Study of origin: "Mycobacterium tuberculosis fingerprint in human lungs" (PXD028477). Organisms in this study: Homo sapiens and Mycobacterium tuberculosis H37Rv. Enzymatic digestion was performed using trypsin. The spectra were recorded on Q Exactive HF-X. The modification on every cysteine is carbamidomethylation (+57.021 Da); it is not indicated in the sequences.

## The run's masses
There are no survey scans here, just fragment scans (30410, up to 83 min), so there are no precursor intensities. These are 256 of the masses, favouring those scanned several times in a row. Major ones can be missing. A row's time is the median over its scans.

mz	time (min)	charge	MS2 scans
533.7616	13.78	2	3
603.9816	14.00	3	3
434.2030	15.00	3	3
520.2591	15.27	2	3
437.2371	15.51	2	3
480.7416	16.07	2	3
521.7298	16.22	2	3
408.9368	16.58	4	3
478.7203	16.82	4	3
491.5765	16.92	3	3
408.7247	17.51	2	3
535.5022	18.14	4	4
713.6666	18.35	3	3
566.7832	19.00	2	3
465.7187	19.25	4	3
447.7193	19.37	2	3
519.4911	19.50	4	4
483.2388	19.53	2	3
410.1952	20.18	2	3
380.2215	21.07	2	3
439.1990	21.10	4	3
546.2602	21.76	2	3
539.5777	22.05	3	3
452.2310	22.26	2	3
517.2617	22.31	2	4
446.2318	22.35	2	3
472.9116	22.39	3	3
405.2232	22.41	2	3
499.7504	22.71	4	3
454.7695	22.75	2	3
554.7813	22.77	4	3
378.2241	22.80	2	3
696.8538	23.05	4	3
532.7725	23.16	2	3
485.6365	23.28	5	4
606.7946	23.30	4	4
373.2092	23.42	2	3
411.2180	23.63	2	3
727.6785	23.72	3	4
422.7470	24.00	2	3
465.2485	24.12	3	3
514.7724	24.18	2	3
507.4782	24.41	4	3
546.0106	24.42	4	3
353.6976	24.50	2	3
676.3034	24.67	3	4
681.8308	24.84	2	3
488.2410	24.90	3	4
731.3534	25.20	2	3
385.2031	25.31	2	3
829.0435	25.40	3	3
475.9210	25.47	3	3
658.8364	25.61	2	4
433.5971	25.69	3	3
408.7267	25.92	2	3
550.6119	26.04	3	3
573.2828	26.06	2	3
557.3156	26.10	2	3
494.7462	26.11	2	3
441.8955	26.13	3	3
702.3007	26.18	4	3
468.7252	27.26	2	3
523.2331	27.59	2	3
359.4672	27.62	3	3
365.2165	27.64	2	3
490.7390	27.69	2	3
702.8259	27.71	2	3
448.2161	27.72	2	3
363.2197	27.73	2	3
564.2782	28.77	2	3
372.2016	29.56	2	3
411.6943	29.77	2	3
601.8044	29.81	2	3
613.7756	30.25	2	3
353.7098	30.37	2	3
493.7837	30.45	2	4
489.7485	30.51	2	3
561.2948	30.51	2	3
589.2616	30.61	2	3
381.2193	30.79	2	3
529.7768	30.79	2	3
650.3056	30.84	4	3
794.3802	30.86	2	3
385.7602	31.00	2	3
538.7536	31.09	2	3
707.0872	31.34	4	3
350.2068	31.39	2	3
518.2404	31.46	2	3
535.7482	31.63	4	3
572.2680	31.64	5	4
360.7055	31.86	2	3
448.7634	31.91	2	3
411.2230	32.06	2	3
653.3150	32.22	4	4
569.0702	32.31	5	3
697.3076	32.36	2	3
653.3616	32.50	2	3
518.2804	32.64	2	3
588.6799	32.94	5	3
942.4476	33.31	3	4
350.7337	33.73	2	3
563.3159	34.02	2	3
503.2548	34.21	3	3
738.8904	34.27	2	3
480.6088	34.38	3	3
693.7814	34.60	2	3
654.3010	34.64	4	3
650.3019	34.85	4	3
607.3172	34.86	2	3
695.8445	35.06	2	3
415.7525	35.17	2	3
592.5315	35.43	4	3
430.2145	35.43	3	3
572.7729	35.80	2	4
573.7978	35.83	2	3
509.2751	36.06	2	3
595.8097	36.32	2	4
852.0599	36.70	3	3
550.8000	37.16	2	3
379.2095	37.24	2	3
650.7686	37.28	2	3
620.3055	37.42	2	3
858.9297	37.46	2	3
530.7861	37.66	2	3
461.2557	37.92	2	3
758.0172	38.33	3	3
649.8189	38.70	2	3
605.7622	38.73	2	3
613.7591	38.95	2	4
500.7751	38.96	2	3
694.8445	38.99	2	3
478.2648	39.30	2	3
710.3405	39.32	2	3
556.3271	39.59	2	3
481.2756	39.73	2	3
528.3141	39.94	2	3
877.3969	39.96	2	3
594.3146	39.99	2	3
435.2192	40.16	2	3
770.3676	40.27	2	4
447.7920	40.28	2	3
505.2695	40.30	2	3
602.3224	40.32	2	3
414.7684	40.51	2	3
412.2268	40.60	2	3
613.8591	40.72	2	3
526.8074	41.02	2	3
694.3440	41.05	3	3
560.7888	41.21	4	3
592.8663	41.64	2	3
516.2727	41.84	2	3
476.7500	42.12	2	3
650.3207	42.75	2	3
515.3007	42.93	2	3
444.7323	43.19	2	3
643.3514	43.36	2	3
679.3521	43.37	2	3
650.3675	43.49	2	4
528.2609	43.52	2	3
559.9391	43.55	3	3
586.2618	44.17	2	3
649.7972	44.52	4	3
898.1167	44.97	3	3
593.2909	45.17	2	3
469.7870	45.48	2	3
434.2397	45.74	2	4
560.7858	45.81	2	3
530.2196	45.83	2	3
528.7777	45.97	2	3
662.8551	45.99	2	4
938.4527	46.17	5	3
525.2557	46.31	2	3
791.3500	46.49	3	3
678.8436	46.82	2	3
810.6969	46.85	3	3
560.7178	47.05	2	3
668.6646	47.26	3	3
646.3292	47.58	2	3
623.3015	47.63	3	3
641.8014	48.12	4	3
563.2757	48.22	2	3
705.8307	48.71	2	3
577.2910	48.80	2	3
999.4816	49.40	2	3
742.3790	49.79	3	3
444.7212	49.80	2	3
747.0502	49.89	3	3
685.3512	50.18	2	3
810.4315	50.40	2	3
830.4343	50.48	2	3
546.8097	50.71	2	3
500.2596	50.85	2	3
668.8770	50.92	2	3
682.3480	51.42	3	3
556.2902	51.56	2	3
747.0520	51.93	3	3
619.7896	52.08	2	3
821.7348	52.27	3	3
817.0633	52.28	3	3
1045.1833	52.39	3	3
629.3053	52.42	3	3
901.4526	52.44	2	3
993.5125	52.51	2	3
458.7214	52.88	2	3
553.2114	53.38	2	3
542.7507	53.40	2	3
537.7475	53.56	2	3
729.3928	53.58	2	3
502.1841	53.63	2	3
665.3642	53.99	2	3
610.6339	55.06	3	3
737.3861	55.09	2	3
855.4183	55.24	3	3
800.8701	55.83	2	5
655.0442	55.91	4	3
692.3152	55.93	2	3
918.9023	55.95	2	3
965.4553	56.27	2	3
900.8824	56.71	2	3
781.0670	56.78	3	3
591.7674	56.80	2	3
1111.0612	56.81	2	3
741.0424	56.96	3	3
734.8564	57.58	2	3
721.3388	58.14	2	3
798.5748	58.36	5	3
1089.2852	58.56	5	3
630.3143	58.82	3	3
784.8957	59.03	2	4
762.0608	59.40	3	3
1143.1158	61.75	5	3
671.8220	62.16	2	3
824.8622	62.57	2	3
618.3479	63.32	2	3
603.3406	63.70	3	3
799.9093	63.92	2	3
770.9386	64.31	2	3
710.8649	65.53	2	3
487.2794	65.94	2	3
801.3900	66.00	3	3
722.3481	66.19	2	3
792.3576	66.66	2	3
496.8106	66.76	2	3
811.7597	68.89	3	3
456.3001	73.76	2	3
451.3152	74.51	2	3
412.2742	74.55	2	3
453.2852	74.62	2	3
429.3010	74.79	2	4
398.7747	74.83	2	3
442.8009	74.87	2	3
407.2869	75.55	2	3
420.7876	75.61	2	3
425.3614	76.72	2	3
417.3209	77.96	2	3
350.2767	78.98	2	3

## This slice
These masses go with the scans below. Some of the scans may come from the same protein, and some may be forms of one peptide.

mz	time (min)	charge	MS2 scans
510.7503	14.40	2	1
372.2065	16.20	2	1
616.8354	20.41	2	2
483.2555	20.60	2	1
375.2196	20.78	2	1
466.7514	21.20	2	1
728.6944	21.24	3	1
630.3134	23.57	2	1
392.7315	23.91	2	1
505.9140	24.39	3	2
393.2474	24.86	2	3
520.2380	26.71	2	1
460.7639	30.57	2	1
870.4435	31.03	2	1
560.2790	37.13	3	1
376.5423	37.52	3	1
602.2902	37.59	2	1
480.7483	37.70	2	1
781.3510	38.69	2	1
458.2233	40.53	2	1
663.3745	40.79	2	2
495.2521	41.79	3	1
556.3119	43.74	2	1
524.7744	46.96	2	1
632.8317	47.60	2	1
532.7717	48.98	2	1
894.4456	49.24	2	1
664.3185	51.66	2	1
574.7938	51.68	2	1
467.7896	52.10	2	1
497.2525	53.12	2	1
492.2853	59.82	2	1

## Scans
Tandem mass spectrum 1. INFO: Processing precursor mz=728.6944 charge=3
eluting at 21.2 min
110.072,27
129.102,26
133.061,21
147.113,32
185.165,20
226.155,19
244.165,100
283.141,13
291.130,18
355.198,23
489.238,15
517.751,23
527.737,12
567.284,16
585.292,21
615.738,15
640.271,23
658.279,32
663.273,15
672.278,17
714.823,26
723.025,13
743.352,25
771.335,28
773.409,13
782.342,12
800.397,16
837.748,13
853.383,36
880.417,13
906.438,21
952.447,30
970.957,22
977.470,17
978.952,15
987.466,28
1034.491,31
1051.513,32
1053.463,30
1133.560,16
Best match: STQDHAAAAVVVGPHGTPDEPK, 99%
From: Adenosylhomocysteinase (ahcY, P9WGV3)
Fragment ions:
| m/z | ion |
|---|---|
| 147.113 | y1 +K |
| 244.165 | y2 +P |
| 585.292 | y5 +PDE |
| 743.352 | y7 +GT |
| 880.417 | y8 +H |
| 977.470 | y9 +P |
| 489.238 | y9^2 |
| 1034.491 | y10 +G |
| 517.751 | y10^2 |
| 1133.560 | y11 +V |
| 567.284 | y11^2 |
| 640.271 | b6 |
| 782.342 | b8 +AA |
| 853.383 | b9 +A |
| 952.447 | b10 +V |
| 1051.513 | b11 +V |
| 800.397 | b17^2 |
| 906.438 | b19^2 +PD |
| 970.957 | b20^2 +E |
| 129.102 | y1-H2O |
| 226.155 | y2-H2O |
| 355.198 | y3-H2O |
| 723.025 | parent-NH3^3 |
| 110.072 | imm(H) |

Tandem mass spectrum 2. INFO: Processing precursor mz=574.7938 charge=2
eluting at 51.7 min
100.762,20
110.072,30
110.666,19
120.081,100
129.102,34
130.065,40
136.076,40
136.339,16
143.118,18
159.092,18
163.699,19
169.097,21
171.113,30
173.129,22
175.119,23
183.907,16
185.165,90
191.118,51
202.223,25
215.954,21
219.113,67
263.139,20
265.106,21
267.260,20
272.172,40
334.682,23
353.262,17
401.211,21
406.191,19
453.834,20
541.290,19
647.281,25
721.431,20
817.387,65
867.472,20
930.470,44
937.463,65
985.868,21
Best match: FALGIMDEPR, 99%
From: ESX-1 secretion system protein EccCb1 (eccCb1, P9WNB1)
Fragment ions:
| m/z | ion |
|---|---|
| 175.119 | y1 +R |
| 272.172 | y2 +P |
| 401.211 | y3 +E |
| 647.281 | y5 +MD |
| 817.387 | y7 +GI |
| 930.470 | y8 +L |
| 219.113 | b2 +FA |
| 191.118 | a2 |
| 120.081 | imm(F) |

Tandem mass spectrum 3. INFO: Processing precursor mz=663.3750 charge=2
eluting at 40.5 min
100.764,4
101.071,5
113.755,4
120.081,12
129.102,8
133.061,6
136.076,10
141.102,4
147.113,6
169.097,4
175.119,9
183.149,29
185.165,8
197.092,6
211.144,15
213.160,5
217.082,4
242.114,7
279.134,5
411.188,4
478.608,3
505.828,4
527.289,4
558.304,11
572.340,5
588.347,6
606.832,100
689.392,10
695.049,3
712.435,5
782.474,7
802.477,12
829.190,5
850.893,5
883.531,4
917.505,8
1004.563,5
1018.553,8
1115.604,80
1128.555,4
Best match: LPPTDLTTAQLR, 99%
From: ESX-1 secretion system protein EccCb1 (eccCb1, P9WNB1)
Fragment ions:
| m/z | ion |
|---|---|
| 175.119 | y1 +R |
| 588.347 | y5 |
| 689.392 | y6 +T |
| 802.477 | y7 +L |
| 917.505 | y8 +D |
| 1018.553 | y9 +T |
| 1115.604 | y10 +P |
| 558.304 | y10^2 |
| 606.832 | y11^2 +P |
| 211.144 | b2 +LP |
| 183.149 | a2 |
| 217.082 | internal TD |
| 411.188 | internal PPTD |
| 101.071 | imm(Q) |

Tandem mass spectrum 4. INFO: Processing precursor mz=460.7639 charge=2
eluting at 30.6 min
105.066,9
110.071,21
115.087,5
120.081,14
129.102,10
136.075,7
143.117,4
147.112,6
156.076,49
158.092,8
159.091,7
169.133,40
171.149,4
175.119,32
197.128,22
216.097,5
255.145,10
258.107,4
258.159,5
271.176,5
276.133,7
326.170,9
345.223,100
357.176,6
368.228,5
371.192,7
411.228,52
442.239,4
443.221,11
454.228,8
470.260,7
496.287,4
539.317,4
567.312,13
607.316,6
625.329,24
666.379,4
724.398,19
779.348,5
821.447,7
Best match: VPVEQLVH, 99%
From: Coproheme decarboxylase (chdC, P9WL45)
Fragment ions:
| m/z | ion |
|---|---|
| 156.076 | y1 +H |
| 255.145 | y2 +V |
| 368.228 | y3 +L |
| 496.287 | y4 +Q |
| 625.329 | y5 +E |
| 724.398 | y6 +V |
| 821.447 | y7 +P |
| 411.228 | y7^2 |
| 197.128 | b2 +VP |
| 666.379 | b6 |
| 607.316 | y5-H2O |
| 169.133 | a2 |
| 258.107 | internal EQ |
| 326.170 | internal PVE |
| 357.176 | internal VEQ |
| 371.192 | internal EQL |
| 454.228 | internal PVEQ |
| 470.260 | internal VEQL |
| 567.312 | internal PVEQL |
| 110.071 | imm(H) |

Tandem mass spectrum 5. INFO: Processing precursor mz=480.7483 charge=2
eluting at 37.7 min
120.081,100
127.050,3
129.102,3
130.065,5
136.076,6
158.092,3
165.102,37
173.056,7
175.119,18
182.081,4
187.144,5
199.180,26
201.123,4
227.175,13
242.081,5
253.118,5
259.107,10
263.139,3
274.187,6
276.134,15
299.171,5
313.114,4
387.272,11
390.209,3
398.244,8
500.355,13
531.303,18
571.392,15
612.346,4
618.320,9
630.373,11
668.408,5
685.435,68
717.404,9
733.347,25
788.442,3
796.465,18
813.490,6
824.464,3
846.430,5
Best match: GDASVGWLR, 90%
From: UPF0353 protein Rv1481 (Rv1481, P9WFJ7)
Fragment ions:
| m/z | ion |
|---|---|
| 175.119 | y1 +R |
| 531.303 | y4 +GWL |
| 630.373 | y5 +V |
| 717.404 | y6 +S |
| 788.442 | y7 +A |
| 173.056 | b2 +GD |
| 158.092 | y1-NH3 |
| 313.114 | b4-H2O |
Apparently also in the isolation window: FQNALLVR, charge 2, m/z 480.78; its peaks: y2 274.187, b2 276.134, y3 387.272, y4 500.355, y5 571.392, y6 685.435, y7 813.490

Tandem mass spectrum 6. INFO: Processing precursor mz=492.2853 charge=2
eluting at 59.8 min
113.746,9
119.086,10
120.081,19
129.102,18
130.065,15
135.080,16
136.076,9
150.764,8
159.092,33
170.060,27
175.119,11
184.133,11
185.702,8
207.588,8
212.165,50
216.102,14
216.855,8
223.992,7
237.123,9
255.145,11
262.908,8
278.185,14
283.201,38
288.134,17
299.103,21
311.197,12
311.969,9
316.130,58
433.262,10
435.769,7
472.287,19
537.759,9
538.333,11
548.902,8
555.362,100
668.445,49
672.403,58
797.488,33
Best match: WEIPIGLR, 98%
From: ESX-1 secretion system protein EccCb1 (eccCb1, P9WNB1)
Fragment ions:
| m/z | ion |
|---|---|
| 175.119 | y1 +R |
| 555.362 | y5 |
| 278.185 | y5^2 |
| 668.445 | y6 +I |
| 797.488 | y7 +E |
| 316.130 | b2 +WE |
| 538.333 | y5-NH3 |
| 288.134 | a2 |
| 159.092 | imm(W) |

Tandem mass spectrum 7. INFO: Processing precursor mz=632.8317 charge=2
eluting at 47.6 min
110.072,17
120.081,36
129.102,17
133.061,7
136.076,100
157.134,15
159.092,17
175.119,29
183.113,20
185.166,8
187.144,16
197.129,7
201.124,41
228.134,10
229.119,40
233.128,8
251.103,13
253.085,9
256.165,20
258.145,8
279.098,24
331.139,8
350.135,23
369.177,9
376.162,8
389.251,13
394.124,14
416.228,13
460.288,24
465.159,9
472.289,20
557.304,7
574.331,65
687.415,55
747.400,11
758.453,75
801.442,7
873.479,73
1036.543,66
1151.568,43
Best match: LDYDALNATLR, 99%
From: Coproheme decarboxylase (chdC, P9WL45)
Fragment ions:
| m/z | ion |
|---|---|
| 175.119 | y1 +R |
| 389.251 | y3 +TL |
| 460.288 | y4 +A |
| 574.331 | y5 +N |
| 687.415 | y6 +L |
| 758.453 | y7 +A |
| 873.479 | y8 +D |
| 1036.543 | y9 +Y |
| 1151.568 | y10 +D |
| 229.119 | b2 +LD |
| 557.304 | y5-NH3 |
| 201.124 | a2 |
| 228.134 | internal LN |
| 251.103 | internal DY-CO |
| 279.098 | internal DY |
| 350.135 | internal YDA |
| 394.124 | internal DYD |
| 465.159 | internal DYDA |
| 136.076 | imm(Y) |

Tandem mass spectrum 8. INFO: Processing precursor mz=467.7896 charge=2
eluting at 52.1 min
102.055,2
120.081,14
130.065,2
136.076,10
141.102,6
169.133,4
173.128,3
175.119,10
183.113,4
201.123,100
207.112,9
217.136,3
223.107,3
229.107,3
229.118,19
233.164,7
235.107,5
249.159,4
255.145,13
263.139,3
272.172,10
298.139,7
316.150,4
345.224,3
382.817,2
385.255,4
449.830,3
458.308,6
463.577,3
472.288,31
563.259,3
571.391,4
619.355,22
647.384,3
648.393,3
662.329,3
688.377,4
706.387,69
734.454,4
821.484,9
Best match: ISYLLGLR, 99%
From: Phenolphthiocerol/phthiocerol polyketide synthase subunit B (ppsB, P9WQE5)
Fragment ions:
| m/z | ion |
|---|---|
| 175.119 | y1 +R |
| 345.224 | y3 +GL |
| 458.308 | y4 +L |
| 571.391 | y5 +L |
| 734.454 | y6 +Y |
| 821.484 | y7 +S |
| 201.123 | b2 +IS |
| 183.113 | b2-H2O |
| 173.128 | a2 |
| 136.076 | imm(Y) |
Apparently also in the isolation window: DLSFSLPR, charge 2, m/z 467.75; its peaks: b2 229.118, y2 272.172, b3 316.150, y3 385.255, y4 472.288, y5 619.355, y6 706.387

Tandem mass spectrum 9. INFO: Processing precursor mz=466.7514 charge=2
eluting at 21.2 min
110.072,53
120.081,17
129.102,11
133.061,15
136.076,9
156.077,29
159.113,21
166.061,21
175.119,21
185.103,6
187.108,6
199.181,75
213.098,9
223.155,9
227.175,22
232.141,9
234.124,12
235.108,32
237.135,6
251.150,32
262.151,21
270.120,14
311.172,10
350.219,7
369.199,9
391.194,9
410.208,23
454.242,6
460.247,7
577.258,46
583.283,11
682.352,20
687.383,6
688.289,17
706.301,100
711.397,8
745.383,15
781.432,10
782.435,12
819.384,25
Best match: IHVEALGGH, 99%
From: Adenosylhomocysteinase (ahcY, P9WGV3)
Fragment ions:
| m/z | ion |
|---|---|
| 156.077 | y1 +H |
| 213.098 | y2 +G |
| 270.120 | y3 +G |
| 454.242 | y5 +AL |
| 583.283 | y6 +E |
| 682.352 | y7 +V |
| 410.208 | y8^2 +H |
| 251.150 | b2 +IH |
| 350.219 | b3 +V |
| 223.155 | a2 |
| 110.072 | imm(H) |

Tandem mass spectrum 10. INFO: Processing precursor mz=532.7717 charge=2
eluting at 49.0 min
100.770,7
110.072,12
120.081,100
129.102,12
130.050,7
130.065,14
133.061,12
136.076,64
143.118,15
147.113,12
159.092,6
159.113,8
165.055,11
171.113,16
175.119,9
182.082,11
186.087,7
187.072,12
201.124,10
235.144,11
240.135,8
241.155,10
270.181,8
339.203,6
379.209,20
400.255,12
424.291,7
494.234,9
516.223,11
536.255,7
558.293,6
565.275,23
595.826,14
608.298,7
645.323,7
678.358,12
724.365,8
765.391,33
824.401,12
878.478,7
Best match: ADLSLADFGR, 99%
From: Adenosylhomocysteinase (ahcY, P9WGV3)
Fragment ions:
| m/z | ion |
|---|---|
| 175.119 | y1 +R |
| 379.209 | y3 +FG |
| 494.234 | y4 +D |
| 565.275 | y5 +A |
| 678.358 | y6 +L |
| 765.391 | y7 +S |
| 878.478 | y8 +L |
| 187.072 | b2 +AD |
| 120.081 | imm(F) |

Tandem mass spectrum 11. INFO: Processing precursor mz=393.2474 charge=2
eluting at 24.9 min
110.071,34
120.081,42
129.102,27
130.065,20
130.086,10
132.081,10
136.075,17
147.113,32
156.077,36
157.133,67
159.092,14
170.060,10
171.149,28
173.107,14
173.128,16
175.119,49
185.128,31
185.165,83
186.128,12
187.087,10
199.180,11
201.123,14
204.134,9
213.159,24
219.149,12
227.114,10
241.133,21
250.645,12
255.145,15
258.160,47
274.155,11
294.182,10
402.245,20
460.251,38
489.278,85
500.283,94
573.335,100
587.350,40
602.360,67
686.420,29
Best match: VIISTPR, 65% / VLLSTPR, 10% / other, 25%
Mass alone cannot separate the I and L versions.
From: ESX-1 secretion system protein EccCb1 (eccCb1, P9WNB1) (or a close relative), if the peptide is right
Fragment ions under the best match:
| m/z | ion |
|---|---|
| 175.119 | y1 +R |
| 460.251 | y4 +STP |
| 573.335 | y5 +I |
| 686.420 | y6 +I |
| 213.159 | b2 +VI |
| 255.145 | y2-NH3 |
| 185.165 | a2 |

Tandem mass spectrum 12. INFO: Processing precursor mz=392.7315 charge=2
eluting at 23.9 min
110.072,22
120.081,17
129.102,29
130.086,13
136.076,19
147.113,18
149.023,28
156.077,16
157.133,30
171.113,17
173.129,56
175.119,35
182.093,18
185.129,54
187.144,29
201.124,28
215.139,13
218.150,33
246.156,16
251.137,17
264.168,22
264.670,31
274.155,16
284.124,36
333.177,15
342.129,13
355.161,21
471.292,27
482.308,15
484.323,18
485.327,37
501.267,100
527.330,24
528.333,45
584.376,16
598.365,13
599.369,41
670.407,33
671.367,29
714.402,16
Best match: LGLPADAK, 99%
From: Fructose-bisphosphate aldolase (fba, P9WQA3)
Fragment ions:
| m/z | ion |
|---|---|
| 147.113 | y1 +K |
| 218.150 | y2 +A |
| 333.177 | y3 +D |
| 501.267 | y5 +PA |
| 251.137 | y5^2 |
| 671.367 | y7 +GL |
| 171.113 | b2 +LG |
| 129.102 | y1-H2O |
| 130.086 | y1-NH3 |
| 201.124 | y2-NH3 |
| 284.124 | internal PAD |
| 355.161 | internal PADA |

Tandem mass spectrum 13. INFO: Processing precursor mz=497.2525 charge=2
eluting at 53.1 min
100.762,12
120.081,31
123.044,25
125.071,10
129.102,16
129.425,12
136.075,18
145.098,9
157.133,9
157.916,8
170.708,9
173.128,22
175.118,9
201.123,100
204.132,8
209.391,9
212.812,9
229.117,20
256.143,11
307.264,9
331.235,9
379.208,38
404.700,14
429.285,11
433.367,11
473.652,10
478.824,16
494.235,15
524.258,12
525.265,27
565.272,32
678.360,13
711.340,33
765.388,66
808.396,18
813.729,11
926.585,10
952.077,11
Compared with scan 10, this peptide measures about 71.04 Da lighter. Recurring here: scan 10's y1, y3, y4, y5, y6 and y7.
Best match: DLSLADFGR, 99%
From: Adenosylhomocysteinase (ahcY, P9WGV3)
Fragment ions:
| m/z | ion |
|---|---|
| 175.118 | y1 +R |
| 379.208 | y3 +FG |
| 494.235 | y4 +D |
| 565.272 | y5 +A |
| 678.360 | y6 +L |
| 765.388 | y7 +S |
| 229.117 | b2 +DL |
| 201.123 | a2 |
| 120.081 | imm(F) |

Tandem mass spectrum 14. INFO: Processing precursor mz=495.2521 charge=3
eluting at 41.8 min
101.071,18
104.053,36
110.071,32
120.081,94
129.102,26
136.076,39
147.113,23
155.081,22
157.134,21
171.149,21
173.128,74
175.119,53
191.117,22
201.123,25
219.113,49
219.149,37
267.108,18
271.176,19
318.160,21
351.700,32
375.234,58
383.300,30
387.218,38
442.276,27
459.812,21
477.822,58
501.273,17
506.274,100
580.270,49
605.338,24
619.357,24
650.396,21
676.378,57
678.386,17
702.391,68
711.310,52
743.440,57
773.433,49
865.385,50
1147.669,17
Best match: IAEHEMPGLMSLR, 99%
From: Adenosylhomocysteinase (ahcY, P9WGV3)
Fragment ions:
| m/z | ion |
|---|---|
| 175.119 | y1 +R |
| 375.234 | y3 +SL |
| 506.274 | y4 +M |
| 619.357 | y5 +L |
| 676.378 | y6 +G |
| 773.433 | y7 +P |
| 387.218 | y7^2 |
| 580.270 | b5 |
| 711.310 | b6 +M |
| 865.385 | b8 +PG |
| 271.176 | y2-NH3 |
| 157.134 | a2 |
| 155.081 | internal PG |
| 173.128 | internal SL-CO |
| 201.123 | internal SL |
| 267.108 | internal EH |
| 104.053 | imm(M) |
| 110.071 | imm(H) |

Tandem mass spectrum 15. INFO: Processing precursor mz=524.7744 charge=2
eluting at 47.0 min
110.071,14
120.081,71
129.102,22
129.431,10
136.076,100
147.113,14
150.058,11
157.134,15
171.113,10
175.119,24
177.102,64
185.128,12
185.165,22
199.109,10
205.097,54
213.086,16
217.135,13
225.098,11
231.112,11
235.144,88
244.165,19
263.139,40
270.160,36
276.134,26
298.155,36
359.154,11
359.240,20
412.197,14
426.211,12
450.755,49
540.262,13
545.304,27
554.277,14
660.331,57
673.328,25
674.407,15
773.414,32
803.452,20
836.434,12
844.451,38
Best match: GFALDADALR, 99%
From: Probable N-succinyldiaminopimelate aminotransferase DapC (dapC, P9WPZ5)
Fragment ions:
| m/z | ion |
|---|---|
| 175.119 | y1 +R |
| 359.240 | y3 +AL |
| 545.304 | y5 +AD |
| 660.331 | y6 +D |
| 773.414 | y7 +L |
| 844.451 | y8 +A |
| 205.097 | b2 +GF |
| 276.134 | b3 +A |
| 177.102 | a2 |
| 120.081 | imm(F) |

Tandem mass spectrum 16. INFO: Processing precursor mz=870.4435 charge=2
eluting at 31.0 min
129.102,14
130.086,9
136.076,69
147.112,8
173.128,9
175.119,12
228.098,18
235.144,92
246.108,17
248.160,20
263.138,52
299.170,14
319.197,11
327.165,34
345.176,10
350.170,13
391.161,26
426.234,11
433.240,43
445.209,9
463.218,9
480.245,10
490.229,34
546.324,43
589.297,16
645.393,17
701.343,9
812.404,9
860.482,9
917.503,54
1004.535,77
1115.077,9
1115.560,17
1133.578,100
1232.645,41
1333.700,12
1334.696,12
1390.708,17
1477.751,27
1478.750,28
Best match: VYSGTVESGSQVINATK, 99%
From: Elongation factor G (fusA, P9WNM7)
Fragment ions:
| m/z | ion |
|---|---|
| 147.112 | y1 +K |
| 248.160 | y2 +T |
| 319.197 | y3 +A |
| 433.240 | y4 +N |
| 546.324 | y5 +I |
| 645.393 | y6 +V |
| 860.482 | y8 +SQ |
| 917.503 | y9 +G |
| 1004.535 | y10 +S |
| 1133.578 | y11 +E |
| 1232.645 | y12 +V |
| 1333.700 | y13 +T |
| 1390.708 | y14 +G |
| 1477.751 | y15 +S |
| 263.138 | b2 +VY |
| 350.170 | b3 +S |
| 129.102 | y1-H2O |
| 130.086 | y1-NH3 |
| 1115.560 | y11-H2O |
| 490.229 | b5-H2O |
| 589.297 | b6-H2O |
| 235.144 | a2 |
| 228.098 | internal SGT-H2O |
| 246.108 | internal SGT |
| 299.170 | internal INA |
| 345.176 | internal SGTV |
| 136.076 | imm(Y) |
| 1334.696 | y13+i |
| 1478.750 | y15+i |

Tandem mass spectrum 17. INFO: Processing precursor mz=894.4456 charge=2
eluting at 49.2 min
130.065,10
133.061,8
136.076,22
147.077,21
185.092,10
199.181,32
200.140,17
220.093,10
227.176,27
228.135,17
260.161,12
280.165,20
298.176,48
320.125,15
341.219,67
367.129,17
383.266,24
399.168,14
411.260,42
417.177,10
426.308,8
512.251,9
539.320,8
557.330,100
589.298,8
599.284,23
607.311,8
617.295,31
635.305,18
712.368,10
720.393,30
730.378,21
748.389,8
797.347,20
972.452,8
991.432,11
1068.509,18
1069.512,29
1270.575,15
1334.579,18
Best match: LLNLGNATGHPSFVM[Oxidation]SN, 99%
From: Adenosylhomocysteinase (ahcY, P9WGV3)
Fragment ions:
| m/z | ion |
|---|---|
| 133.061 | y1 +N |
| 220.093 | y2 +S |
| 367.129 | y3 +M[Oxidation] |
| 797.347 | y7 |
| 991.432 | y9 +GH |
| 1334.579 | y13 |
| 227.176 | b2 +LL |
| 341.219 | b3 +N |
| 1270.575 | y13-CH4SO |
| 199.181 | a2 |

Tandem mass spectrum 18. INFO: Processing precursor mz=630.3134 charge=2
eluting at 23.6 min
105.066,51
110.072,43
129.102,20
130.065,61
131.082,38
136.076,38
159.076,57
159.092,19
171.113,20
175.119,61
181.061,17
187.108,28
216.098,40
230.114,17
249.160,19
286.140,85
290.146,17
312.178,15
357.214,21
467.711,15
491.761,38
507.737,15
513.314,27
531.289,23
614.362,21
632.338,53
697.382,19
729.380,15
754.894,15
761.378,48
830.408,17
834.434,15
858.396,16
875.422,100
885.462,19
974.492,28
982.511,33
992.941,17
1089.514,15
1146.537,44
Best match: LGDVNETQIDR, 99%
From: ESX-1 secretion system protein EccCb1 (eccCb1, P9WNB1)
Fragment ions:
| m/z | ion |
|---|---|
| 175.119 | y1 +R |
| 290.146 | y2 +D |
| 531.289 | y4 +QI |
| 632.338 | y5 +T |
| 761.378 | y6 +E |
| 875.422 | y7 +N |
| 974.492 | y8 +V |
| 1089.514 | y9 +D |
| 1146.537 | y10 +G |
| 171.113 | b2 +LG |
| 286.140 | b3 +D |
| 858.396 | y7-NH3 |
| 230.114 | internal TQ |

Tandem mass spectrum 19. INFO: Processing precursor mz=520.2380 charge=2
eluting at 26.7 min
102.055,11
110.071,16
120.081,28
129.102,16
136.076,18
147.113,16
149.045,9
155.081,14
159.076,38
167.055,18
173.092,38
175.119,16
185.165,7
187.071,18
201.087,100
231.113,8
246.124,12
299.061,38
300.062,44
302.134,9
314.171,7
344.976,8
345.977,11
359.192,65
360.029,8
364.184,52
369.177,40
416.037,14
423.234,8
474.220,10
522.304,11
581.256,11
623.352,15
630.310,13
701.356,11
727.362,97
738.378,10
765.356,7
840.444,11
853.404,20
Best match: DADDTVTFR, 99%
From: Phenolphthiocerol/phthiocerol polyketide synthase subunit B (ppsB, P9WQE5)
Fragment ions:
| m/z | ion |
|---|---|
| 175.119 | y1 +R |
| 423.234 | y3 +TF |
| 522.304 | y4 +V |
| 623.352 | y5 +T |
| 738.378 | y6 +D |
| 853.404 | y7 +D |
| 187.071 | b2 +DA |
| 159.076 | a2 |
| 120.081 | imm(F) |
Apparently also in the isolation window: AELPGVDPDK, charge 2, m/z 520.77; its peaks: y1 147.113, b2 201.087, b3 314.171, y3 359.192, y4 474.220, y6 630.310, y7 727.362, y8 840.444

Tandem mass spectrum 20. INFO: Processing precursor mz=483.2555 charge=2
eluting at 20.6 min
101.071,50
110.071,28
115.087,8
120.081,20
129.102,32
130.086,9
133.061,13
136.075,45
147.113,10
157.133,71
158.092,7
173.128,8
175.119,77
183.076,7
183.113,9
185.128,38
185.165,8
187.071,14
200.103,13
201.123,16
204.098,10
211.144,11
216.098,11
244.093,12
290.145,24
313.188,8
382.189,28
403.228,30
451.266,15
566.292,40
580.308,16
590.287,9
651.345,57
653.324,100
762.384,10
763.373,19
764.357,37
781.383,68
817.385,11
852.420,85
Best match: IAQSYIDR, 99%
From: Corrinoid adenosyltransferase (Rv1314c, P9WP99)
Fragment ions:
| m/z | ion |
|---|---|
| 175.119 | y1 +R |
| 290.145 | y2 +D |
| 403.228 | y3 +I |
| 566.292 | y4 +Y |
| 653.324 | y5 +S |
| 781.383 | y6 +Q |
| 852.420 | y7 +A |
| 185.128 | b2 +IA |
| 313.188 | b3 +Q |
| 158.092 | y1-NH3 |
| 763.373 | y6-H2O |
| 764.357 | y6-NH3 |
| 382.189 | y6-H2O^2 |
| 157.133 | a2 |
| 200.103 | internal AQ |
| 216.098 | internal QS |
| 101.071 | imm(Q) |
| 136.075 | imm(Y) |

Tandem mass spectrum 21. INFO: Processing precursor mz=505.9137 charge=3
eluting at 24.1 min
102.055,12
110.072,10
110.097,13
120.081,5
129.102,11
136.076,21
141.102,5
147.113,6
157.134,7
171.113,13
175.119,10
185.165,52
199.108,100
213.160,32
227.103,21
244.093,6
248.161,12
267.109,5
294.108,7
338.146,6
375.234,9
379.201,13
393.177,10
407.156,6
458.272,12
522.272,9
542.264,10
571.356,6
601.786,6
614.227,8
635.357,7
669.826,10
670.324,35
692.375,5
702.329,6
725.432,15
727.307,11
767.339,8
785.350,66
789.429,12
Best match: IAEHEM[Oxidation]PGLM[Oxidation]SLR, 90%
From: Adenosylhomocysteinase (ahcY, P9WGV3)
Fragment ions:
| m/z | ion |
|---|---|
| 175.119 | y1 +R |
| 375.234 | y3 +SL |
| 522.272 | y4 +M[Oxidation] |
| 635.357 | y5 +L |
| 692.375 | y6 +G |
| 789.429 | y7 +P |
| 601.786 | y10^2 +HEM[Oxidation] |
| 727.307 | b6 |
| 458.272 | y4-CH4SO |
| 571.356 | y5-CH4SO |
| 725.432 | y7-CH4SO |
| 157.134 | a2 |
| 102.055 | imm(E) |
| 110.072 | imm(H) |

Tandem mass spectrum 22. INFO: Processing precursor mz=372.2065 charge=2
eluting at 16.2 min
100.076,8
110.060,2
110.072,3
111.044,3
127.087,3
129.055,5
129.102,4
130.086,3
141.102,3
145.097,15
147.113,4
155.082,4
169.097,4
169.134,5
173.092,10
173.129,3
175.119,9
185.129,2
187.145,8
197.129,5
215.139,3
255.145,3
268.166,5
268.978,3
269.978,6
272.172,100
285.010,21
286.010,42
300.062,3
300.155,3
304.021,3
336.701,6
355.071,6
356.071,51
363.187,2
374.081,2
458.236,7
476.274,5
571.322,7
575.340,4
Best match: ATLADPR, 95%
From: Large ribosomal subunit protein uL23 (rplW, P9WHB9)
Fragment ions:
| m/z | ion |
|---|---|
| 175.119 | y1 +R |
| 272.172 | y2 +P |
| 458.236 | y4 +AD |
| 571.322 | y5 +L |
| 173.092 | b2 +AT |
| 255.145 | y2-NH3 |
| 155.082 | b2-H2O |
| 268.166 | b3-H2O |
| 145.097 | a2 |
| 185.129 | internal LA |
| 187.145 | internal TL-CO |
| 197.129 | internal TL-H2O |
| 215.139 | internal TL |
| 300.155 | internal LAD |

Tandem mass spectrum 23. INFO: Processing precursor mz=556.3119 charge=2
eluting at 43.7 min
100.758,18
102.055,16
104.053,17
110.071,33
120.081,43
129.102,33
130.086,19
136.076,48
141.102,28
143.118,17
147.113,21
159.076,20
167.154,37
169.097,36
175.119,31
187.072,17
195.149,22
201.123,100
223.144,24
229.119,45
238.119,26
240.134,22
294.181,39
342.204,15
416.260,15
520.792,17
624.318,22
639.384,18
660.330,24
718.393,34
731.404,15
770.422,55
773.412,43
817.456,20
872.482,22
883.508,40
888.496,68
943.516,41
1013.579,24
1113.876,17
Best match: DIIMLEHIK, 98%
From: Adenosylhomocysteinase (ahcY, P9WGV3)
Fragment ions:
| m/z | ion |
|---|---|
| 147.113 | y1 +K |
| 639.384 | y5 |
| 770.422 | y6 +M |
| 883.508 | y7 +I |
| 229.119 | b2 +DI |
| 342.204 | b3 +I |
| 129.102 | y1-H2O |
| 130.086 | y1-NH3 |
| 201.123 | a2 |
| 102.055 | imm(E) |
| 104.053 | imm(M) |
| 110.071 | imm(H) |

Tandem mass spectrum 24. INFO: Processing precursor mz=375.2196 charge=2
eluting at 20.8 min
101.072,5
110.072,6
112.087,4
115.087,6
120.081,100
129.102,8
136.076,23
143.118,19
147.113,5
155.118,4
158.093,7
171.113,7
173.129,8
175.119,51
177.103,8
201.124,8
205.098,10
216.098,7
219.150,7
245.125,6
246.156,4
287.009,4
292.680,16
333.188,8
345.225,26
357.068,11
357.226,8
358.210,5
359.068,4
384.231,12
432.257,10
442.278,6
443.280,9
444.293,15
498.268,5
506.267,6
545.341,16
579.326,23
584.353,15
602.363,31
Best match: FGTVVAR, 99%
From: Phenolphthiocerol/phthiocerol polyketide synthase subunit B (ppsB, P9WQE5) (or a close relative)
Fragment ions:
| m/z | ion |
|---|---|
| 175.119 | y1 +R |
| 246.156 | y2 +A |
| 345.225 | y3 +V |
| 444.293 | y4 +V |
| 545.341 | y5 +T |
| 602.363 | y6 +G |
| 205.098 | b2 +FG |
| 158.093 | y1-NH3 |
| 584.353 | y6-H2O |
| 292.680 | y6-H2O^2 |
| 177.103 | a2 |
| 143.118 | internal VA-CO |
| 171.113 | internal VA |
| 173.129 | internal TV-CO |
| 201.124 | internal TV |
| 112.087 | imm(R-NH3) |
| 120.081 | imm(F) |

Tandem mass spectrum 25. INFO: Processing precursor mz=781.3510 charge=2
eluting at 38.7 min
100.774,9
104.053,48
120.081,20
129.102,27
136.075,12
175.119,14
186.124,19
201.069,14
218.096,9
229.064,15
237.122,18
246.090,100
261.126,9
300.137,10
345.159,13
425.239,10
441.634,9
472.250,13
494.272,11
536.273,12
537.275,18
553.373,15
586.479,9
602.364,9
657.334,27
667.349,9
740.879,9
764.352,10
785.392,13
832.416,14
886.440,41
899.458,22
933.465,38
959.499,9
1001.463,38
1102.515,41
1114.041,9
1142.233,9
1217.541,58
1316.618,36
Best match: MNVDTDTQYAFTR, 99%
From: Fructose-bisphosphate aldolase (fba, P9WQA3)
Fragment ions:
| m/z | ion |
|---|---|
| 175.119 | y1 +R |
| 494.272 | y4 +AFT |
| 657.334 | y5 +Y |
| 785.392 | y6 +Q |
| 886.440 | y7 +T |
| 1001.463 | y8 +D |
| 1102.515 | y9 +T |
| 1217.541 | y10 +D |
| 1316.618 | y11 +V |
| 246.090 | b2 +MN |
| 345.159 | b3 +V |
| 229.064 | b2-NH3 |
| 218.096 | a2 |
| 104.053 | imm(M) |
| 120.081 | imm(F) |
| 136.075 | imm(Y) |

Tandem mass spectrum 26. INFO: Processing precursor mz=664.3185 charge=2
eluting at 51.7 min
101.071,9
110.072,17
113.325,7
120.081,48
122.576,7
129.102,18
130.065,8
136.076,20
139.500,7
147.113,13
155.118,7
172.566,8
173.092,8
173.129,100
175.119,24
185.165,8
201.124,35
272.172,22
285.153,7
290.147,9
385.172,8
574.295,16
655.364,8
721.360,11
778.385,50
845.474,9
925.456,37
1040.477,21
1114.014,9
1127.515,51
Best match: SLSDFGFANVDR, 99%
From: Uncharacterized HIT-like protein Rv0759c (Rv0759c, P9WML3)
Fragment ions:
| m/z | ion |
|---|---|
| 175.119 | y1 +R |
| 290.147 | y2 +D |
| 574.295 | y5 +ANV |
| 721.360 | y6 +F |
| 778.385 | y7 +G |
| 925.456 | y8 +F |
| 1040.477 | y9 +D |
| 1127.515 | y10 +S |
| 201.124 | b2 +SL |
| 385.172 | b4-H2O |
| 173.129 | a2 |
| 120.081 | imm(F) |

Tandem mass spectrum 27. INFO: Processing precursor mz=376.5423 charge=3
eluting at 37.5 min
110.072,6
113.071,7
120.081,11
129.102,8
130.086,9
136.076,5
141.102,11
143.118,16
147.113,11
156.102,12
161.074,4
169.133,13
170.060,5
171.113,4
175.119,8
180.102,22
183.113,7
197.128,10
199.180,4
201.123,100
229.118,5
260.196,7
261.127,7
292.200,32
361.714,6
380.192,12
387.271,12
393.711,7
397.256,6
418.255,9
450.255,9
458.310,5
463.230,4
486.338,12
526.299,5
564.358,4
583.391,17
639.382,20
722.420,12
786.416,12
Against scan 23, this peptide measures about 16.00 Da heavier. Recurring here: scan 23's b2, y1 and y5. Moved by the same mass: that scan's y6 to 786.416.
Best match: DIIM[Oxidation]LEHIK, 99%
From: Adenosylhomocysteinase (ahcY, P9WGV3)
Fragment ions:
| m/z | ion |
|---|---|
| 147.113 | y1 +K |
| 260.196 | y2 +I |
| 397.256 | y3 +H |
| 526.299 | y4 +E |
| 639.382 | y5 +L |
| 786.416 | y6 +M[Oxidation] |
| 393.711 | y6^2 |
| 450.255 | y7^2 +I |
| 229.118 | b2 +DI |
| 129.102 | y1-H2O |
| 130.086 | y1-NH3 |
| 722.420 | y6-CH4SO |
| 361.714 | y6-CH4SO^2 |
| 418.255 | y7-CH4SO^2 |
| 201.123 | a2 |
| 261.127 | internal IM[Oxidation] |
| 380.192 | internal LEH |
| 110.072 | imm(H) |

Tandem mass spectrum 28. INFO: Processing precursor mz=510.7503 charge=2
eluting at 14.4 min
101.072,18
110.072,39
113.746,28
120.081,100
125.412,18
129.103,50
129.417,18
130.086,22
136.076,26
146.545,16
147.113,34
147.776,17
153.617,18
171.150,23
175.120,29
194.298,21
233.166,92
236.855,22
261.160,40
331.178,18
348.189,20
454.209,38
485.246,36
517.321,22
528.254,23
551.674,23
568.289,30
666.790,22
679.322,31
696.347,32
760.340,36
Best match: LFQM[Oxidation]HSNK, 99%
From: Elongation factor G (fusA, P9WNM7)
Fragment ions:
| m/z | ion |
|---|---|
| 147.113 | y1 +K |
| 348.189 | y3 +SN |
| 485.246 | y4 +H |
| 454.209 | y7^2 +FQM[Oxidation] |
| 261.160 | b2 +LF |
| 760.340 | b6 |
| 129.103 | y1-H2O |
| 130.086 | y1-NH3 |
| 696.347 | y6-CH4SO |
| 233.166 | a2 |
| 101.072 | imm(Q) |
| 110.072 | imm(H) |
| 120.081 | imm(F) |

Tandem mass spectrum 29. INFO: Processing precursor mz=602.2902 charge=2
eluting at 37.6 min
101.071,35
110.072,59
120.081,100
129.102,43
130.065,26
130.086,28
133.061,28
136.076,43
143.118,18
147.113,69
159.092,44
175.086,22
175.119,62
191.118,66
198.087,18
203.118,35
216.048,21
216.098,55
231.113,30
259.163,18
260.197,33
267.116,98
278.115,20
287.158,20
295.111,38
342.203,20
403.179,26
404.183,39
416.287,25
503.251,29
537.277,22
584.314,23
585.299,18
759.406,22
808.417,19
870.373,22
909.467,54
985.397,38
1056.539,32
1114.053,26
Best match: M[Oxidation]FTNYDGVLK, 99%
From: Fructose-bisphosphate aldolase (fba, P9WQA3)
Fragment ions:
| m/z | ion |
|---|---|
| 147.113 | y1 +K |
| 260.197 | y2 +L |
| 416.287 | y4 +GV |
| 808.417 | y7 +NYD |
| 909.467 | y8 +T |
| 1056.539 | y9 +F |
| 295.111 | b2 +M[Oxidation]F |
| 129.102 | y1-H2O |
| 130.086 | y1-NH3 |
| 231.113 | b2-CH4SO |
| 267.116 | a2 |
| 120.081 | imm(F) |
| 136.076 | imm(Y) |

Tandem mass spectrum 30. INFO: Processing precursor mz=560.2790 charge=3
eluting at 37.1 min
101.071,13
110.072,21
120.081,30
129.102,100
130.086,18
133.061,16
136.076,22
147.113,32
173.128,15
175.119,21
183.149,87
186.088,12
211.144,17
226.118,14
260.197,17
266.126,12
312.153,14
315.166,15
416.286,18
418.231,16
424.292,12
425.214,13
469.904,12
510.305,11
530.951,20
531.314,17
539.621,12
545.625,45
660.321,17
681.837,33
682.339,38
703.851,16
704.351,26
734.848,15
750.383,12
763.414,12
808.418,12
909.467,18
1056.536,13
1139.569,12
Against scan 29, this peptide measures about 475.25 Da heavier. Recurring here: scan 29's y1, y2, y4, y7, y8 and y9.
Best match: PIAGHM[Oxidation]FTNYDGVLK, 99%
From: Fructose-bisphosphate aldolase (fba, P9WQA3)
Fragment ions:
| m/z | ion |
|---|---|
| 147.113 | y1 +K |
| 260.197 | y2 +L |
| 416.286 | y4 +GV |
| 531.314 | y5 +D |
| 808.418 | y7 +NY |
| 909.467 | y8 +T |
| 1056.536 | y9 +F |
| 734.848 | y13^2 |
| 211.144 | b2 +PI |
| 312.153 | b6^2 |
| 129.102 | y1-H2O |
| 130.086 | y1-NH3 |
| 1139.569 | y10-CH4SO |
| 183.149 | a2 |
| 266.126 | internal AGH |
| 110.072 | imm(H) |
| 120.081 | imm(F) |
| 136.076 | imm(Y) |

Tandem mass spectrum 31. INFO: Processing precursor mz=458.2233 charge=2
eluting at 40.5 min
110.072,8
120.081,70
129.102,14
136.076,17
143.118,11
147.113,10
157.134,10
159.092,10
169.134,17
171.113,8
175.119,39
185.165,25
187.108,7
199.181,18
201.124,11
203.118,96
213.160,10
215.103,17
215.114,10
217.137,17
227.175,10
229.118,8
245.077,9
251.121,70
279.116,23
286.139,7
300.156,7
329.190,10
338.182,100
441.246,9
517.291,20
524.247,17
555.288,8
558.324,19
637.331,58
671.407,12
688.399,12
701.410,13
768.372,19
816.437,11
Best match: FMLADYR, 98%
From: ESX-1 secretion system protein EccCb1 (eccCb1, P9WNB1)
Fragment ions:
| m/z | ion |
|---|---|
| 175.119 | y1 +R |
| 338.182 | y2 +Y |
| 524.247 | y4 +AD |
| 637.331 | y5 +L |
| 768.372 | y6 +M |
| 279.116 | b2 +FM |
| 251.121 | a2 |
| 300.156 | internal LAD |
| 120.081 | imm(F) |
| 136.076 | imm(Y) |

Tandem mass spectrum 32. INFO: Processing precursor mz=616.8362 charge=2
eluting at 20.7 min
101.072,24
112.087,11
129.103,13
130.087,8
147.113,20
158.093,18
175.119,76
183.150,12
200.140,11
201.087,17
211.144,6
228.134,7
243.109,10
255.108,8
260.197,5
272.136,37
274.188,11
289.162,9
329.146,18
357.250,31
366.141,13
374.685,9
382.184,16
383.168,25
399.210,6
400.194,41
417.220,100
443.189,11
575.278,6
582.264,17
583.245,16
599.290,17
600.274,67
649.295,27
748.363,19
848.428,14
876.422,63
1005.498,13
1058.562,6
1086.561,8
Best match: REYAEVQPLK, 99%
From: Adenosylhomocysteinase (ahcY, P9WGV3)
Fragment ions:
| m/z | ion |
|---|---|
| 147.113 | y1 +K |
| 260.197 | y2 +L |
| 357.250 | y3 +P |
| 649.295 | b5 |
| 748.363 | b6 +V |
| 374.685 | b6^2 |
| 876.422 | b7 +Q |
| 1086.561 | b9 +PL |
| 129.103 | y1-H2O |
| 130.087 | y1-NH3 |
| 1058.562 | y9-H2O |
| 848.428 | a7 |
| 101.072 | imm(Q) |
| 112.087 | imm(R-NH3) |

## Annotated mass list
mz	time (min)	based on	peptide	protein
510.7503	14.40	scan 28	LFQM[Oxidation]HSNK	fusA
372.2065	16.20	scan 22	ATLADPR	rplW
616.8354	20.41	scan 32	REYAEVQPLK	ahcY
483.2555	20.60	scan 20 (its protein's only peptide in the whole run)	IAQSYIDR	Rv1314c (rests on one peptide)
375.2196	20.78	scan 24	FGTVVAR	ppsB (or a close relative)
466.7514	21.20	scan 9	IHVEALGGH	ahcY
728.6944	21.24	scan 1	STQDHAAAAVVVGPHGTPDEPK	ahcY
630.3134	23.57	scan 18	LGDVNETQIDR	eccCb1
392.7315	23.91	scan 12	LGLPADAK	fba
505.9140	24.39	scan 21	IAEHEM[Oxidation]PGLM[Oxidation]SLR	ahcY
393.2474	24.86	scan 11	VIISTPR (uncertain)	eccCb1 (or a close relative), if the peptide is right
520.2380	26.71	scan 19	DADDTVTFR	ppsB
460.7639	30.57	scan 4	VPVEQLVH	chdC
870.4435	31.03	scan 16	VYSGTVESGSQVINATK	fusA
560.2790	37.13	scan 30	PIAGHM[Oxidation]FTNYDGVLK	fba
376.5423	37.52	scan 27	DIIM[Oxidation]LEHIK	ahcY
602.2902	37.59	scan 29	M[Oxidation]FTNYDGVLK	fba
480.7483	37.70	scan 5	GDASVGWLR	Rv1481
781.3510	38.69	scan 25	MNVDTDTQYAFTR	fba
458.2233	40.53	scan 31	FMLADYR	eccCb1
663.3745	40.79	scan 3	LPPTDLTTAQLR	eccCb1
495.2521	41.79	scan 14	IAEHEMPGLMSLR	ahcY
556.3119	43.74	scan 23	DIIMLEHIK	ahcY
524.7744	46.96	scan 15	GFALDADALR	dapC
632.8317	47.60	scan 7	LDYDALNATLR	chdC
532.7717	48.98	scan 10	ADLSLADFGR	ahcY
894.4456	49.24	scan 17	LLNLGNATGHPSFVM[Oxidation]SN	ahcY
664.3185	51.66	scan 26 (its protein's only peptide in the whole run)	SLSDFGFANVDR	Rv0759c (rests on one peptide)
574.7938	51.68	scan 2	FALGIMDEPR	eccCb1
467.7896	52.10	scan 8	ISYLLGLR	ppsB
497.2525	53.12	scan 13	DLSLADFGR	ahcY
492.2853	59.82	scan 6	WEIPIGLR	eccCb1

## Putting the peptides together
- Scans 1, 9, 10, 13, 14, 17, 21, 23, 27 and 32: 8 peptides of Adenosylhomocysteinase (ahcY, P9WGV3). These scans cover residues 24-33, 38-60, 97-118, 342-350, 407-423 and 460-468 of its 495 residues.
- Scans 2, 3, 6, 18 and 31: 5 peptides of ESX-1 secretion system protein EccCb1 (eccCb1, P9WNB1). These scans cover residues 53-62, 252-262, 348-355, 404-410 and 450-461 of its 591 residues. Scan 11 may belong here too.
- Scans 4 and 7: 2 peptides of Coproheme decarboxylase (chdC, P9WL45). These scans cover residues 4-14 and 221-228 of its 231 residues.
- Scans 8, 19 and 24: 3 peptides of Phenolphthiocerol/phthiocerol polyketide synthase subunit B (ppsB, P9WQE5). These scans cover residues 188-195, 521-527 and 864-872 of its 1538 residues. 1 of the peptides could also come from a close relative.
- Scans 12, 25, 29 and 30: 4 peptides of Fructose-bisphosphate aldolase (fba, P9WQA3). These scans cover residues 238-245 and 273-300 of its 344 residues.
- Scans 16 and 28: 2 peptides of Elongation factor G (fusA, P9WNM7). These scans cover residues 335-351 and 360-367 of its 701 residues.